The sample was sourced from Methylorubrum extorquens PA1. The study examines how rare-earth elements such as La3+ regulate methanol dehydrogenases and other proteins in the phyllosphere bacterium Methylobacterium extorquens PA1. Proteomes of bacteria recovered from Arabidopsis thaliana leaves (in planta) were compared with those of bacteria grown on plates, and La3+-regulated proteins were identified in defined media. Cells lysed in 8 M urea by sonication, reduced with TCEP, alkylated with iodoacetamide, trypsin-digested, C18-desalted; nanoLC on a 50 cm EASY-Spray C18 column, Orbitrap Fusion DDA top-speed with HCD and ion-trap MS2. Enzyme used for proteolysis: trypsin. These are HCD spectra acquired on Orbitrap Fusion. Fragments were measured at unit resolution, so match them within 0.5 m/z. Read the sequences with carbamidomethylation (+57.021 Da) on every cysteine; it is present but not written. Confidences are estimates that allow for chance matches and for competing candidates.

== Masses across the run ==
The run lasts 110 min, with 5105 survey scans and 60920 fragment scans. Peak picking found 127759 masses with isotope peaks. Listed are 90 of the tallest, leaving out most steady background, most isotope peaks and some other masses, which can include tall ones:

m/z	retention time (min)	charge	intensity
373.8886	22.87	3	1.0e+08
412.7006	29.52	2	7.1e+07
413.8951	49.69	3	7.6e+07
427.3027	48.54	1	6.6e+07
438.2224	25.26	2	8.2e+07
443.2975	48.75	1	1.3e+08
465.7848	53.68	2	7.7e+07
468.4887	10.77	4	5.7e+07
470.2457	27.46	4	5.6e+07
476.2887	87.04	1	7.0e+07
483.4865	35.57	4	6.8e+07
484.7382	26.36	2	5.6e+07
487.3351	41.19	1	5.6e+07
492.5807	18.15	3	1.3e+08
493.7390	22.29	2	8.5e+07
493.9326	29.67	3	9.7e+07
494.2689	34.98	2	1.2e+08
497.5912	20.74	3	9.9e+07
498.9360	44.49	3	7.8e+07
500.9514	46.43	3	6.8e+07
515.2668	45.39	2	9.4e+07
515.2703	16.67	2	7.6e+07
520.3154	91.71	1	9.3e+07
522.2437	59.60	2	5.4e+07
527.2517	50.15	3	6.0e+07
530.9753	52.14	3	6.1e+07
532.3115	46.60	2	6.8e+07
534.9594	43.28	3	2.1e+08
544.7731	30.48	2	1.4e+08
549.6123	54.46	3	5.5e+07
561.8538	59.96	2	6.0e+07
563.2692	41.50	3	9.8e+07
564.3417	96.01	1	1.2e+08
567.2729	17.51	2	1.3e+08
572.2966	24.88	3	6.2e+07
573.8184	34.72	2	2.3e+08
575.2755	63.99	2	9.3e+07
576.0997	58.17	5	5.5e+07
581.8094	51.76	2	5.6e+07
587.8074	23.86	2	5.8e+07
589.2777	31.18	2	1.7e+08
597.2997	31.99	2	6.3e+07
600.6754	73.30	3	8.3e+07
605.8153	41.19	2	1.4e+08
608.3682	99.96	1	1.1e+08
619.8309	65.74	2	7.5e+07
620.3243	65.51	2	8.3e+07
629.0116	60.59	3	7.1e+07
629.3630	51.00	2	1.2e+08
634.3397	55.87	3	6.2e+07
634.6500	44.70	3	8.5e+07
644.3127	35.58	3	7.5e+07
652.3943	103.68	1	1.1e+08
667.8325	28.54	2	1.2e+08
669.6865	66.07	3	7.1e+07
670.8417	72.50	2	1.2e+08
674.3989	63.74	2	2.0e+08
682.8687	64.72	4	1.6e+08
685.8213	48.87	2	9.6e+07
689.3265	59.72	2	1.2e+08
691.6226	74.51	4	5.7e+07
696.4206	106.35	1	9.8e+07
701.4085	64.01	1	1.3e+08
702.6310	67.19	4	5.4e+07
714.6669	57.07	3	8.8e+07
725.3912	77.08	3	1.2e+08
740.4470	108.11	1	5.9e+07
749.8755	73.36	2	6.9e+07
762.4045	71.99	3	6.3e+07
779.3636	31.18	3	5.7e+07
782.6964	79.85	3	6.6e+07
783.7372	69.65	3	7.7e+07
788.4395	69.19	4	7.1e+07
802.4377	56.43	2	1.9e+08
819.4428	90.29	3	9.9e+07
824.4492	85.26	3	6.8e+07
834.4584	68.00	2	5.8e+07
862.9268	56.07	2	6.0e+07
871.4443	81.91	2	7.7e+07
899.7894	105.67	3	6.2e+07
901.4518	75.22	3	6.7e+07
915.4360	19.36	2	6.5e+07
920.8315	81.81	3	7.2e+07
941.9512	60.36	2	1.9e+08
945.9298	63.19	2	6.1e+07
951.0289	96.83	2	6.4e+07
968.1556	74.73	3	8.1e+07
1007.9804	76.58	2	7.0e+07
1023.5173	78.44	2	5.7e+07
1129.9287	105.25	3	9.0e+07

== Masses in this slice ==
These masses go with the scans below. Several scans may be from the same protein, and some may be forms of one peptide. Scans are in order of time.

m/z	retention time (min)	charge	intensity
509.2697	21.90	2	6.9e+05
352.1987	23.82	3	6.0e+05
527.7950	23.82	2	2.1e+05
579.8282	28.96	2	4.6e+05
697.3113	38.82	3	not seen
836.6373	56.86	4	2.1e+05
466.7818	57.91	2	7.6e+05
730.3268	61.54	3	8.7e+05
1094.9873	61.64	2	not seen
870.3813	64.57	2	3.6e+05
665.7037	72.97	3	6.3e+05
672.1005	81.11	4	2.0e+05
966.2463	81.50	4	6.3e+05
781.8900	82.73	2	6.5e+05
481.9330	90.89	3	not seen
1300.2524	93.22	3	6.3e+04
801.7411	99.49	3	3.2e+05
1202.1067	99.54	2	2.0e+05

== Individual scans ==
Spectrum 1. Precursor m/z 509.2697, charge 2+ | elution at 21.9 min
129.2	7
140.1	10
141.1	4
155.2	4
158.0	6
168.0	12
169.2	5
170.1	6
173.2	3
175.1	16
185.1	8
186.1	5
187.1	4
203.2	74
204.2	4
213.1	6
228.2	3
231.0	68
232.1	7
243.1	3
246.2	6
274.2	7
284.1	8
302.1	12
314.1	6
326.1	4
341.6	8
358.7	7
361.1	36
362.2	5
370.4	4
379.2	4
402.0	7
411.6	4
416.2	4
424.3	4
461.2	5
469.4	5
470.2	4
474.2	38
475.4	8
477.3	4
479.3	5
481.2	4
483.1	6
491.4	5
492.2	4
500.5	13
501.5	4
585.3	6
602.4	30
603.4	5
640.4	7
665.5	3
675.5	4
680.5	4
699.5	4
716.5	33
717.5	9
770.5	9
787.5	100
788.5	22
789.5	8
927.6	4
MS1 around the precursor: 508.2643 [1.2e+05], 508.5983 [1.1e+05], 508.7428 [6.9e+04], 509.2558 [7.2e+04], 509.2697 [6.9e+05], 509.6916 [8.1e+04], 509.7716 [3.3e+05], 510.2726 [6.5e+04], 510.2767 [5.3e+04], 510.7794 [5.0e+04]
Best match: TEANQLSVR [very high]
Fragment assignments: {"y7": 787.5, "a2": 203.2, "b2": 231.0, "y4": 474.2, "y3": 361.1, "y6": 716.5, "y5": 602.4, "y7 iso1": 788.5, "y1": 175.1, "parent-H2O 2+": 500.5, "b3": 302.1, "y6 iso1": 717.5, "b3-H2O": 284.1, "y6 2+": 358.7, "b2-H2O": 213.1, "y5-NH3": 585.3, "y3 iso1": 362.2, "y5 iso1": 603.4, "b4": 416.2}

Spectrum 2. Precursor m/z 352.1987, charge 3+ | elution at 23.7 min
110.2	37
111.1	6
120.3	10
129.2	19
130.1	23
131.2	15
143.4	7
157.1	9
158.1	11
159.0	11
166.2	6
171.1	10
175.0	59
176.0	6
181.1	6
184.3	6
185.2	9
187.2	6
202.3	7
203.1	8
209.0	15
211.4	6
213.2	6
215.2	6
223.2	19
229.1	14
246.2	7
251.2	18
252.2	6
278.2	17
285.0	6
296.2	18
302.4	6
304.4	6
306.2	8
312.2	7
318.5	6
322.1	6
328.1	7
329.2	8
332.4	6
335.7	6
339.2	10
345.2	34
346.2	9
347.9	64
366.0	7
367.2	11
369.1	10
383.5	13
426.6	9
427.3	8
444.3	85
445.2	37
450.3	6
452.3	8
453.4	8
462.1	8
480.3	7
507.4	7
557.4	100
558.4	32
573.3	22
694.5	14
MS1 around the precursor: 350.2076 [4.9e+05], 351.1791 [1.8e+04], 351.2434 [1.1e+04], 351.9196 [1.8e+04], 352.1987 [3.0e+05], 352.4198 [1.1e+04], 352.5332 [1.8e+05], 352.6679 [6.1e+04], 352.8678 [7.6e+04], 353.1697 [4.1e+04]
Best match: MASAHLVVAR [very high]
Fragment assignments: {"y5": 557.4, "y4": 444.3, "y6 2+": 347.9, "y1 or a2": 175.0, "Imm-H": 110.2, "y3": 345.2, "y5 iso1": 558.4, "y2-NH3": 229.1, "y6": 694.5, "y7 2+": 383.5, "y1-H2O": 157.1, "y9 2+": 462.1, "b6 2+": 306.2, "b2": 203.1, "y2": 246.2}

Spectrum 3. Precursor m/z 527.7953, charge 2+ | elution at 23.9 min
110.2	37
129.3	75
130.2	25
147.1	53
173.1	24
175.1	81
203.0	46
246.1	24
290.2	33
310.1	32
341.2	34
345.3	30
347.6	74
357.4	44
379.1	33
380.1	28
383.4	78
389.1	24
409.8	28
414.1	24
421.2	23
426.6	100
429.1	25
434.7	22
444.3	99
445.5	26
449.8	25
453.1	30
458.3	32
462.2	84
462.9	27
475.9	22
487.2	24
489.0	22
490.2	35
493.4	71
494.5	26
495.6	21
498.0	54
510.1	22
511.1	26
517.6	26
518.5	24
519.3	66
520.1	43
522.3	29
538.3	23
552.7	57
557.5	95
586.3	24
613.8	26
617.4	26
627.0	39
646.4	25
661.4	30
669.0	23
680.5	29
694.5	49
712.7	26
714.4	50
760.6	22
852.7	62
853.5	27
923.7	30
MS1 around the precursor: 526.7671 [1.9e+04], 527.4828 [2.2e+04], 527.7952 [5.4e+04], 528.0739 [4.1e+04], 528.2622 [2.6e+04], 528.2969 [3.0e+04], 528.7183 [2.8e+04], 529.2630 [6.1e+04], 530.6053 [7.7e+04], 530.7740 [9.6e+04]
Same neutral mass as scan 2, in a different charge state and at about the same time. The peaks in common include scan 2's b2, y2, y3, y4, y5, y6, y7 2+ and y9 2+.
Best match: MASAHLVVAR [very high]
Fragment assignments: {"y4": 444.3, "y5": 557.5, "y9 2+": 462.2, "y1 or a2": 175.1, "y7 2+": 383.4, "y8": 852.7, "y6": 694.5, "b2": 203.0, "Imm-H": 110.2, "b3": 290.2, "y3": 345.3, "y9": 923.7, "y8 iso1": 853.5, "y4 iso1": 445.5, "y2": 246.1}

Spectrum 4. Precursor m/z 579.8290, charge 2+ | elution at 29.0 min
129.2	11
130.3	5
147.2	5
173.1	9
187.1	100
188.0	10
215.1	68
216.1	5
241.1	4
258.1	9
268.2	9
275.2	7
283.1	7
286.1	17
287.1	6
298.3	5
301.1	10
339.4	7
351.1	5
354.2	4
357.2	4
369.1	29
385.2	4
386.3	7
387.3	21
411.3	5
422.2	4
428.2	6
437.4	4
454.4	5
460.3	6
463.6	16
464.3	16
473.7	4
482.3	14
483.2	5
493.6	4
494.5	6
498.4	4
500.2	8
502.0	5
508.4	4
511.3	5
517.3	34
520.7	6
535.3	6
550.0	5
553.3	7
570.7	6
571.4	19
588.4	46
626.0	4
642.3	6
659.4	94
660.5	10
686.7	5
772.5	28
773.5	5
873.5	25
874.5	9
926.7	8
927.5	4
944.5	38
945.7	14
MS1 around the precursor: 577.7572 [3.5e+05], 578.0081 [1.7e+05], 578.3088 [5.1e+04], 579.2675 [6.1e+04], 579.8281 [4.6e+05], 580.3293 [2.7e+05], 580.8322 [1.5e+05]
Best match: TLATIAAGGQQK [very high]
Fragment assignments: {"a2": 187.1, "y7": 659.4, "b2": 215.1, "y6": 588.4, "y10": 944.5, "y5": 517.3, "y8": 772.5, "y9": 873.5, "b4": 387.3, "b6": 571.4, "b3": 286.1, "y10 iso1": 945.7, "b5-H2O": 482.3, "y7 iso1": 660.5, "b3-H2O": 268.2, "y2-NH3 or a3": 258.1, "y9 iso1": 874.5, "y5-NH3 or b5": 500.2, "y3-NH3": 386.3, "b6-H2O": 553.3, "y2": 275.2, "y4": 460.3, "b5-H2O iso1": 483.2, "y8 iso1": 773.5, "y1": 147.2, "y9 2+": 437.4, "y3-H2O": 385.2}

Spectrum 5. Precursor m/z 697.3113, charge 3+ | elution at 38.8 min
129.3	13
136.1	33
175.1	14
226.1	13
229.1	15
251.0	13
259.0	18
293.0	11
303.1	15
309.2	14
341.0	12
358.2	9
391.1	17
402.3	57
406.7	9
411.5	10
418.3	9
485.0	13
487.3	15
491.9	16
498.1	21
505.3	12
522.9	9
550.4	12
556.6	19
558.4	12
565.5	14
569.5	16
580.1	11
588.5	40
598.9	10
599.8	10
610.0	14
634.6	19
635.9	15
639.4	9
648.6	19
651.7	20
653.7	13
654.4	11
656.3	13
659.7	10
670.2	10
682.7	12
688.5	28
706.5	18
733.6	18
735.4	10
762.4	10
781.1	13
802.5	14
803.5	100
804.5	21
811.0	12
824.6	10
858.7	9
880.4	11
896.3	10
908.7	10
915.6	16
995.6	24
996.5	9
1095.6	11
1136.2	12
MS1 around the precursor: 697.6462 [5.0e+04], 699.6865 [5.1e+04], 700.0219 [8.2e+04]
Best match: TDGNHGAQVDYEPNSFGGPK [very high]
Fragment assignments: {"y8": 803.5, "y8 2+": 402.3, "Imm-Y": 136.1, "y7-H2O": 688.5, "y8 iso1": 804.5, "y7": 706.5, "y5-H2O": 487.3, "y5": 505.3, "b9": 880.4, "y10": 1095.6, "b11 2+": 580.1, "y4": 358.2}

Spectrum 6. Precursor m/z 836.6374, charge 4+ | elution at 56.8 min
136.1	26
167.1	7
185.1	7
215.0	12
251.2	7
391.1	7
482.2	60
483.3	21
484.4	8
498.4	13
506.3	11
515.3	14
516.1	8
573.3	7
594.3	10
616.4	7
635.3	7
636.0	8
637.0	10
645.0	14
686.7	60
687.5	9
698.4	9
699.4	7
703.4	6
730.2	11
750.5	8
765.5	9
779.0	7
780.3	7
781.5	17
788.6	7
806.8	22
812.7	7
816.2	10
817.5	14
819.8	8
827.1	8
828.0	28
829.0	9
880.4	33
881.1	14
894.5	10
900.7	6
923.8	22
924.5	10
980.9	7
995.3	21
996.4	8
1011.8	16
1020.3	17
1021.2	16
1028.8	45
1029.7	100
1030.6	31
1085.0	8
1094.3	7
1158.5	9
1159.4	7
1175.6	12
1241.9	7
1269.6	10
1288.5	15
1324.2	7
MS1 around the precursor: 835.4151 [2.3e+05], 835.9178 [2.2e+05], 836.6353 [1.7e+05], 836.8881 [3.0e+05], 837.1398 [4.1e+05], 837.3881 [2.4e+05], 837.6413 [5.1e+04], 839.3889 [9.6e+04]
Best match: TDGNHGAQVDYEPNSFGGPKQDPSFSEPPLR [high]
Fragment assignments: {"y4": 482.2, "y19 3+": 686.7, "y19 2+": 1028.8, "b9": 880.4, "Imm-Y": 136.1, "b18 2+ or y17 2+": 923.8, "y15 2+": 806.8, "b10": 995.3, "y4 iso1": 483.3, "b8": 781.5, "y9 2+": 515.3, "b10 2+": 498.4, "y11 2+": 637.0, "b12-H2O": 1269.6, "y5-NH3": 594.3, "b11": 1158.5, "y6": 698.4, "b10 iso1": 996.4, "b8 2+": 391.1, "b11 iso1": 1159.4}

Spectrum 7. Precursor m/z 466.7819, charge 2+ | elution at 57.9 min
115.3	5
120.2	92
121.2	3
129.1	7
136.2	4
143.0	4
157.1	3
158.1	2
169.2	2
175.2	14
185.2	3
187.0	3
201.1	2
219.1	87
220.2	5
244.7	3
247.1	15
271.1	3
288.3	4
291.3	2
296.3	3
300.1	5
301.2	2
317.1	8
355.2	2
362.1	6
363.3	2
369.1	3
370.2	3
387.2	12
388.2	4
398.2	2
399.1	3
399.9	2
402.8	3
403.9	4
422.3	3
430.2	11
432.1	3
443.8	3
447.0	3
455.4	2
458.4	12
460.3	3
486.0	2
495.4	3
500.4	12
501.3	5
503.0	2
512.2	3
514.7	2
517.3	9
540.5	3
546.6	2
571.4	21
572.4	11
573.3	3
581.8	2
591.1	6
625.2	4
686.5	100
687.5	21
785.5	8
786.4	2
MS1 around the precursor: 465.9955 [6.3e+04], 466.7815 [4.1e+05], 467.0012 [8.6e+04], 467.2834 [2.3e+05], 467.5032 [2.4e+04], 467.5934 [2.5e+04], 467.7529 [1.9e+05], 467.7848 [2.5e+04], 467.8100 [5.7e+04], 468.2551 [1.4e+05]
Best match: FVDAIVIR [very high]
Fragment assignments: {"y6": 686.5, "a2": 219.1, "y6 iso1": 687.5, "y5": 571.4, "b2": 247.1, "y1": 175.2, "y3": 387.2, "y4": 500.4, "y7": 785.5, "b3": 362.1, "y4 iso1": 501.3, "y3 iso1": 388.2, "y2": 288.3, "y2-NH3": 271.1, "y1-H2O": 157.1, "y7 iso1": 786.4, "b3 iso1": 363.3}

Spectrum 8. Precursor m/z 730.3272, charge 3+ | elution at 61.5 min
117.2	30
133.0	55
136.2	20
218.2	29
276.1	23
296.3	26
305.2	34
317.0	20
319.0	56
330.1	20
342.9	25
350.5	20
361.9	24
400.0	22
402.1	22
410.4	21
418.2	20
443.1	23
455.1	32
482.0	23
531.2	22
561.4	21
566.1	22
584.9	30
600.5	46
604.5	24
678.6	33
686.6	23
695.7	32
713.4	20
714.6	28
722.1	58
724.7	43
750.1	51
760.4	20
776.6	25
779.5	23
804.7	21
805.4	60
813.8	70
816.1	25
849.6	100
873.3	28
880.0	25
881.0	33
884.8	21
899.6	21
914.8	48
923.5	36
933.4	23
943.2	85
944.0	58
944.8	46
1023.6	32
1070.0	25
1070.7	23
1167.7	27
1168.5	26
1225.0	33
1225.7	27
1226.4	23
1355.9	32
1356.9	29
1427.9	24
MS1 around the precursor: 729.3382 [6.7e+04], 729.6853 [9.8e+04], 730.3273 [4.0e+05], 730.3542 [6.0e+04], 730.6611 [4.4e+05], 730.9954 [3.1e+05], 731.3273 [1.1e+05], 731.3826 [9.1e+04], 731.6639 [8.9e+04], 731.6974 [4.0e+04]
Best match: SGCGMAQAAMGPFYCPLDKK [very high]
Fragment assignments: {"y17 2+": 943.2, "y14 2+": 813.8, "y16 2+": 914.8, "y5": 600.5, "parent-H2O 3+": 724.7, "y7": 923.5, "b3": 305.2, "y11 2+": 678.6, "y10": 1225.0, "y11": 1355.9, "a2": 117.2, "y11 iso1": 1356.9, "y9": 1167.7, "y8": 1070.7, "y14-H2O 2+": 804.7, "Imm-Y": 136.2, "y6": 760.4}

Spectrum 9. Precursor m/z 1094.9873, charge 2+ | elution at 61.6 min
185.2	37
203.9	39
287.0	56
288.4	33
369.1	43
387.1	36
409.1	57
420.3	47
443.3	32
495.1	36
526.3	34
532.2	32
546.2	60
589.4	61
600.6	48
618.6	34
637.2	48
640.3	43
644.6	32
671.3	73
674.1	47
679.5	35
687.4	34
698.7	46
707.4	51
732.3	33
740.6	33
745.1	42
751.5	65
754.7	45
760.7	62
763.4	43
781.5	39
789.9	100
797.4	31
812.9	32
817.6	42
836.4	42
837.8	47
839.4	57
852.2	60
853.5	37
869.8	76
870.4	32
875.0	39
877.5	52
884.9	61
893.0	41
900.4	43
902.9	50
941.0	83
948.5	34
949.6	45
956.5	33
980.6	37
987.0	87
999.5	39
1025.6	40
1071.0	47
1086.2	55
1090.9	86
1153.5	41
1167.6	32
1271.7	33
Best match: SGCGMAQAAMGPFYCPLDKK [high]
Fragment assignments: {"b3-H2O": 287.0, "parent-H2O 2+": 1086.2, "b8": 763.4, "y9": 1167.6}

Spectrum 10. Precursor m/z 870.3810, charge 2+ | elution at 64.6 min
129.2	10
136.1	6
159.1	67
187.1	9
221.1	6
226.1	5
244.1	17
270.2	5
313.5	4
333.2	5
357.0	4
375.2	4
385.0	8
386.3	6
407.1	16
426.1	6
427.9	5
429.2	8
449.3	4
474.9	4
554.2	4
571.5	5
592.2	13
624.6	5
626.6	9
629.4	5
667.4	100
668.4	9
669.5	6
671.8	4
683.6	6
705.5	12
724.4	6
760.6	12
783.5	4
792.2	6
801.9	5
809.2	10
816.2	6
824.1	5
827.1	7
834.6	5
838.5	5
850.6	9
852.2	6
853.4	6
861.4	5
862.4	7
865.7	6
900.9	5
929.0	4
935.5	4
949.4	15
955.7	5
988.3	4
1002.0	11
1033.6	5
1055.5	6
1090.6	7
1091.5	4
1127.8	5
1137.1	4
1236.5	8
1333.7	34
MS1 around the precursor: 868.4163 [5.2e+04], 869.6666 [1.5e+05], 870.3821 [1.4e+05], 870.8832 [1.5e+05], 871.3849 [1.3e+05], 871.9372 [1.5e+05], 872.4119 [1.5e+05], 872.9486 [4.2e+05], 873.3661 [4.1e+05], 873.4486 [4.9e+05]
Best match: YGWPGDDEDLYGQPK [very high]
Fragment assignments: {"y12 2+": 667.4, "Imm-W": 159.1, "y12": 1333.7, "y2": 244.1, "b3": 407.1, "y8": 949.4, "y5": 592.2, "y13 2+": 760.6, "y6": 705.5, "y1-H2O": 129.2, "y11": 1236.5, "y4": 429.2, "b2": 221.1, "y2-H2O": 226.1, "parent-H2O 2+": 861.4}

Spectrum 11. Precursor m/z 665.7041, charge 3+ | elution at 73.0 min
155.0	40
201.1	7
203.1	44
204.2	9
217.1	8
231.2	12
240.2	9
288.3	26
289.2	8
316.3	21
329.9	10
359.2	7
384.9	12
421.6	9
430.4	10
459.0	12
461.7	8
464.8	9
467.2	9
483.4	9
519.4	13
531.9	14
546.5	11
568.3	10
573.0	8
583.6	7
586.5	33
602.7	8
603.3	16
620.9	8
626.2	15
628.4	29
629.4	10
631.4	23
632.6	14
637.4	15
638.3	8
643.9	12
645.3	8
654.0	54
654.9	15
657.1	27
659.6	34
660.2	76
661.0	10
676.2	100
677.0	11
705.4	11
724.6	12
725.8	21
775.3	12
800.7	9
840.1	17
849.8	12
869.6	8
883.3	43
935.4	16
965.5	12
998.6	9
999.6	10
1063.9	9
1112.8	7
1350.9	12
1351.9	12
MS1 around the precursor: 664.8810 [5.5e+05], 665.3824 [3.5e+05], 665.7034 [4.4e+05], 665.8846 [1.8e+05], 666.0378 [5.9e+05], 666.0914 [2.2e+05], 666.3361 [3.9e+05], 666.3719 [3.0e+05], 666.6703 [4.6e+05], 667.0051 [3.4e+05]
Best match: VMSEVVPAAIEKLPQDLR [high]
Fragment assignments: {"y12 2+": 676.2, "a2": 203.1, "y16 2+": 883.3, "parent-H2O 3+": 659.6, "y5": 628.4, "y2": 288.3, "y13 2+": 725.8, "y12": 1350.9, "y14 2+": 775.3, "y12 iso1": 1351.9, "b2": 231.2, "y5 iso1": 629.4, "y8": 998.6, "b6": 645.3, "y7": 869.6}

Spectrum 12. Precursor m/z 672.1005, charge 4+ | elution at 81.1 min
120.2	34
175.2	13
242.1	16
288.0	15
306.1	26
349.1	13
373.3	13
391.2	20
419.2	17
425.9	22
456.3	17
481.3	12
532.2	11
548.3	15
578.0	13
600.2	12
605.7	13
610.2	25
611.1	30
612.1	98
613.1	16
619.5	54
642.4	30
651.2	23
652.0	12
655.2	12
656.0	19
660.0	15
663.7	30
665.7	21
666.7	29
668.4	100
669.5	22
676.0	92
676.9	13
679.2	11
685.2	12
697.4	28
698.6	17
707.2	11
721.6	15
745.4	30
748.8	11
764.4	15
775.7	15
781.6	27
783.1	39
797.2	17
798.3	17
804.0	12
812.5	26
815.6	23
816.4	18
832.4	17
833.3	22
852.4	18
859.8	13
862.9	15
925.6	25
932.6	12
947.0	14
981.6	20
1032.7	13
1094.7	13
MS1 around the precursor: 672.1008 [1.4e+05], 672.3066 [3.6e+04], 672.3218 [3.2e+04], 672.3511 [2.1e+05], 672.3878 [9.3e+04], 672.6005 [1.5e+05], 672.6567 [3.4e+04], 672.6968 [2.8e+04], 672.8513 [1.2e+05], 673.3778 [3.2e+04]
Best match: AGLPGILGDCHASGTAIIEALGAEHVR [very high]
Fragment assignments: {"y6": 668.4, "y23 3+": 783.1, "y5": 611.1, "y7": 781.6, "y6 iso1": 669.5, "y9": 981.6, "y8": 852.4, "y16 2+": 798.3, "b3": 242.1, "y22 3+ or y7-NH3": 764.4, "y10": 1094.7, "y20 2+": 1032.7, "y1": 175.2}

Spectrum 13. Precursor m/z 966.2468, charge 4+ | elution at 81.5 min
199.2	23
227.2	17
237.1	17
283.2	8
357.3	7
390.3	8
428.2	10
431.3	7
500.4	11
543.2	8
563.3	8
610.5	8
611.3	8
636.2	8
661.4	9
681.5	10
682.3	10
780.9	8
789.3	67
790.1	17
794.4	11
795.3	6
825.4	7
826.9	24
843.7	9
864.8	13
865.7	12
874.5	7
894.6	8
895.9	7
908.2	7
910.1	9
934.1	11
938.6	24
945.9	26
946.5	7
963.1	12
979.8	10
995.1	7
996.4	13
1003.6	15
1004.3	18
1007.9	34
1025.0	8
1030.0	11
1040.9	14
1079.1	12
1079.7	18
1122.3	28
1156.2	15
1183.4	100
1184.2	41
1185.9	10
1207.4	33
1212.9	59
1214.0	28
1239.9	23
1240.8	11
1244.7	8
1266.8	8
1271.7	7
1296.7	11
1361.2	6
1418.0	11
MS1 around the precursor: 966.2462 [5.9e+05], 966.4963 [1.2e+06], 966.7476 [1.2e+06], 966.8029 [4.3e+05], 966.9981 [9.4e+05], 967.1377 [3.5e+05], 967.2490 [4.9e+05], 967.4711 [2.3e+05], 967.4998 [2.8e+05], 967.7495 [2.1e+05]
Best match: ILGNTEDVWNEILPNQTGRPYKPTTMVLYQGGTR [high]
Fragment assignments: {"y21 2+": 1183.4, "y21 3+": 789.3, "y32 3+": 1212.9, "y26 3+": 1007.9, "y22 3+": 826.9, "a2": 199.2, "y22 2+": 1239.9, "b2": 227.2, "y27 3+": 1040.9, "y23 3+": 864.8, "y17 2+": 963.1, "y28 3+": 1079.1, "y25 2+": 1418.0, "y5-H2O": 500.4, "y7": 794.4, "y6": 681.5, "y4": 390.3, "y10 2+": 563.3, "b11": 1271.7, "b8-NH3": 825.4, "y7 iso1": 795.3}

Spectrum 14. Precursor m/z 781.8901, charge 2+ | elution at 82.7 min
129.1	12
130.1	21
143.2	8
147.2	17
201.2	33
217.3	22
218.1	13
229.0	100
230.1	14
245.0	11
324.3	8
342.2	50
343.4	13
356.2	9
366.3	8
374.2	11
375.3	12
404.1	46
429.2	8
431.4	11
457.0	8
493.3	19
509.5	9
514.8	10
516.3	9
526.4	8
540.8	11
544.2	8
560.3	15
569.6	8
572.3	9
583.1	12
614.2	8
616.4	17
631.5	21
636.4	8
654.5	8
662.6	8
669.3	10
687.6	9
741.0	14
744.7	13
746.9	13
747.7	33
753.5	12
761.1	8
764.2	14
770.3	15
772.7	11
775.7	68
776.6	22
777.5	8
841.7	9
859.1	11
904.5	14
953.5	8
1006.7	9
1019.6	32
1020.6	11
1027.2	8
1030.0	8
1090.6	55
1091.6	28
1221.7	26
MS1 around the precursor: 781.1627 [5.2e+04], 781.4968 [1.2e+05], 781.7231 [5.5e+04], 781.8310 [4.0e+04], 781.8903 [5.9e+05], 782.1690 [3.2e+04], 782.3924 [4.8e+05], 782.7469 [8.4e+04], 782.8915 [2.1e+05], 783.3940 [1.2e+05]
Best match: VELMADCLAGVWAK [very high]
Fragment assignments: {"b2": 229.0, "y10": 1090.6, "b3": 342.2, "y3": 404.1, "a2": 201.2, "y9": 1019.6, "y10 iso1": 1091.6, "y11": 1221.7, "y6": 631.5, "y1-NH3": 130.1, "y1": 147.2, "y5": 560.3, "y8": 904.5, "y1-H2O": 129.1, "y9 iso1": 1020.6, "a5": 516.3, "b3-H2O": 324.3, "b5": 544.2, "b5-H2O": 526.4}

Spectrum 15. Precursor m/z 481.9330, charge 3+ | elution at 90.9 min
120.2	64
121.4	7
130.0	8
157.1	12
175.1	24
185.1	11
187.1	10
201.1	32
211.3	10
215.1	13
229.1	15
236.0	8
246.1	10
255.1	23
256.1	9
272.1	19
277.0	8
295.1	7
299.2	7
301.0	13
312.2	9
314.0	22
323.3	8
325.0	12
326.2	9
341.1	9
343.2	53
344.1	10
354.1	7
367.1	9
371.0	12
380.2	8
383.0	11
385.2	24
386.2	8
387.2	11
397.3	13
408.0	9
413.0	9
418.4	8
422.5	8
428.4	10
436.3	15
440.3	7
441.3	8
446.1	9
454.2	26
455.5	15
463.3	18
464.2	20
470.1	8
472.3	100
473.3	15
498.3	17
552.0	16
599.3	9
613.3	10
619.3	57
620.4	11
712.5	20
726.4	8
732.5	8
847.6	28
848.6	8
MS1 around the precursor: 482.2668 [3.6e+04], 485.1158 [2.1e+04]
Best match: LAAELVDLFEAPR [very high]
Fragment assignments: {"y4": 472.3, "Imm-F": 120.2, "y5": 619.3, "y3": 343.2, "b4": 385.2, "y1": 175.1, "b7": 712.5, "y2": 272.1, "b5": 498.3, "y4 iso1": 473.3, "y5 iso1": 620.4, "b2": 185.1, "b4 iso1": 386.2, "y6": 732.5, "b6 2+": 299.2}

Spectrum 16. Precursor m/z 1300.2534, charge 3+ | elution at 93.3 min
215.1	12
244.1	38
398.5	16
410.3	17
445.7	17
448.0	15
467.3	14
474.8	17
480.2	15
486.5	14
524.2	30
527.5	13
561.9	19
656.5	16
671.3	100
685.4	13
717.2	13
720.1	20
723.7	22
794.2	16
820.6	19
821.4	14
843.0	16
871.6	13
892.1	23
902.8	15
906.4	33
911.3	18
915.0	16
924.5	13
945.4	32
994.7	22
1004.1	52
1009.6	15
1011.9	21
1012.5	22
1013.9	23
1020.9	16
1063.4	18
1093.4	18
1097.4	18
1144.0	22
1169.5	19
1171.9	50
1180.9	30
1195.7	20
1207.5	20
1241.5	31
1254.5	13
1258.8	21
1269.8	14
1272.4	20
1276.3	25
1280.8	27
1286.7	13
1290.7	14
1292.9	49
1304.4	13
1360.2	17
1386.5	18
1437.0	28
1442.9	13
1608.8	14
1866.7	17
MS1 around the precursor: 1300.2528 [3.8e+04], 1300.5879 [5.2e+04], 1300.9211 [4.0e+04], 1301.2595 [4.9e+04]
Best match: [Gln->pyro-Glu]-QGIQNFSADEADEVAGKDPDYSSADLSTAIEQGDFPK [high]
Fragment assignments: {"b6": 671.3, "y9": 1004.1, "y2": 244.1, "b12-H2O": 1241.5, "b5": 524.2, "b23-H2O 2+": 1195.7, "b4": 410.3, "y17 2+": 915.0, "y19 2+": 1020.9, "y8 2+": 467.3}

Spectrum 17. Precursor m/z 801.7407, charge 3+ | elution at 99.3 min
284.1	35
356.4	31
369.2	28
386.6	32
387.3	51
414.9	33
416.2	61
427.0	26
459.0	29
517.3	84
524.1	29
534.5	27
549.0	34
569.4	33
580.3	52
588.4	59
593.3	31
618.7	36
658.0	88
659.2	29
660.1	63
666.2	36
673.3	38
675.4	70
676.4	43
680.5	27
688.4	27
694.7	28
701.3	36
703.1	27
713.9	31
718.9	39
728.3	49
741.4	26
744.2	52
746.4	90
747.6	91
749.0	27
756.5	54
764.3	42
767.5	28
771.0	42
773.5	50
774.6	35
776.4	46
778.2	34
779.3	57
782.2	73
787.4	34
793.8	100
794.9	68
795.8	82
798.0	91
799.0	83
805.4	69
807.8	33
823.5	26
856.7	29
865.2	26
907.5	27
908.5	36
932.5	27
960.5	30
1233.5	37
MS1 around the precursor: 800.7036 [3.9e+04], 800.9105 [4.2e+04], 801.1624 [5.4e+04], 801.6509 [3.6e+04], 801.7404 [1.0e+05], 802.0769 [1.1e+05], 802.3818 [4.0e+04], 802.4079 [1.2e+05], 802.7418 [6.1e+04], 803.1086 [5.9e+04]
Best match: VDSIAGDFPAEEIVTIASATPSGR [high]
Fragment assignments: {"y8": 746.4, "y5": 517.3, "parent-H2O 3+": 795.8, "y7": 675.4, "b8": 805.4, "y4": 416.2, "y6": 588.4, "b18 2+": 908.5, "b8-H2O": 787.4, "y10": 960.5, "b17 2+": 865.2}

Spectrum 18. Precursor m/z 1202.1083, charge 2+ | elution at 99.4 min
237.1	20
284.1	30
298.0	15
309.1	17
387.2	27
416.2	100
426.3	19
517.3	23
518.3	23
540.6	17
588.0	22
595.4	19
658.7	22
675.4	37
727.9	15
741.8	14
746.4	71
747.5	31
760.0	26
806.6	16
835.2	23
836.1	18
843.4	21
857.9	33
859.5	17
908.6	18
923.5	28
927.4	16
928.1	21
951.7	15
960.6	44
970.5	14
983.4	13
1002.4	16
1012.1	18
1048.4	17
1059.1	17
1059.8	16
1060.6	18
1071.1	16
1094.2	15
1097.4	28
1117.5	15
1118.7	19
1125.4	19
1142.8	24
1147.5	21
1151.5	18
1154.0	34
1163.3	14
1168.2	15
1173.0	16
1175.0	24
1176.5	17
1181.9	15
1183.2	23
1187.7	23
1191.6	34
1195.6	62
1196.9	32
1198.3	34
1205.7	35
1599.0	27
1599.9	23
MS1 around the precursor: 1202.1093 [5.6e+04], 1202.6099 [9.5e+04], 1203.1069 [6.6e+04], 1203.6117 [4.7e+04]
Same neutral mass as scan 17, at another charge and at about the same time. Shared peaks include that scan's y4, y5, y7, y8 and y10.
Best match: VDSIAGDFPAEEIVTIASATPSGR [high]
Fragment assignments: {"y4": 416.2, "y8": 746.4, "y10": 960.6, "y7": 675.4, "y8 iso1": 747.5, "b3-H2O": 284.1, "y16": 1599.0, "a4": 387.2, "y16 iso1": 1599.9, "y5": 517.3, "y9": 859.5, "y11": 1059.8}

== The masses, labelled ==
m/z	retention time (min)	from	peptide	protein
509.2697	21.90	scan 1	TEANQLSVR	Zinc metallopeptidase (A0A1P8QPA7)
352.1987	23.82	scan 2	MASAHLVVAR	murG
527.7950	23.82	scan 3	MASAHLVVAR	murG
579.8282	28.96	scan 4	TLATIAAGGQQK	argD
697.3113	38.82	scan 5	TDGNHGAQVDYEPNSFGGPK	catalase (A0A1S1P8Z5)
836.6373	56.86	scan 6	TDGNHGAQVDYEPNSFGGPKQDPSFSEPPLR	catalase (A0A1S1P8Z5)
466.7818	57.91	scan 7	FVDAIVIR	argF
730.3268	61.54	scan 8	SGCGMAQAAMGPFYCPLDKK	Zinc metallopeptidase (A0A1P8QPA7)
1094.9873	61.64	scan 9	SGCGMAQAAMGPFYCPLDKK	Zinc metallopeptidase (A0A1P8QPA7)
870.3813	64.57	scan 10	YGWPGDDEDLYGQPK	catalase (A0A1S1P8Z5)
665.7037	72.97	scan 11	VMSEVVPAAIEKLPQDLR	murG
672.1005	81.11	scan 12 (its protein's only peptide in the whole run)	AGLPGILGDCHASGTAIIEALGAEHVR	deoB (rests on one peptide)
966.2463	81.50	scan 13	ILGNTEDVWNEILPNQTGRPYKPTTMVLYQGGTR	Zinc metallopeptidase (A0A1P8QPA7)
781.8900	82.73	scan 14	VELMADCLAGVWAK	Zinc metallopeptidase (A0A1P8QPA7)
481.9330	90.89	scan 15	LAAELVDLFEAPR	murG
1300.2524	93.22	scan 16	[Gln->pyro-Glu]-QGIQNFSADEADEVAGKDPDYSSADLSTAIEQGDFPK	catalase (A0A1S1P8Z5)
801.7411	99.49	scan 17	VDSIAGDFPAEEIVTIASATPSGR	murG
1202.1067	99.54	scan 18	VDSIAGDFPAEEIVTIASATPSGR	murG

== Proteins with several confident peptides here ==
- Scans 1, 8, 9, 13 and 14: 4 peptides of Zinc metallopeptidase (KEC54_23785, A0A1P8QPA7, Methylorubrum extorquens). These scans cover residues 96-149 and 205-227 of its 301 residues.
- Scans 2, 3, 11, 15, 17 and 18: 4 peptides of UDP-N-acetylglucosamine--N-acetylmuramyl-(pentapeptide) pyrophosphoryl-undecaprenol N-acetylglucosamine transferase (murG, A9VWV3, Methylorubrum extorquens). These scans cover residues 44-67, 202-219, 261-270 and 325-337 of its 369 residues.
- Scans 5, 6, 10 and 16: 4 peptides of catalase (BK022_03485, A0A1S1P8Z5, Methylorubrum extorquens). These scans cover residues 221-257, 375-405 and 413-427 of its 490 residues.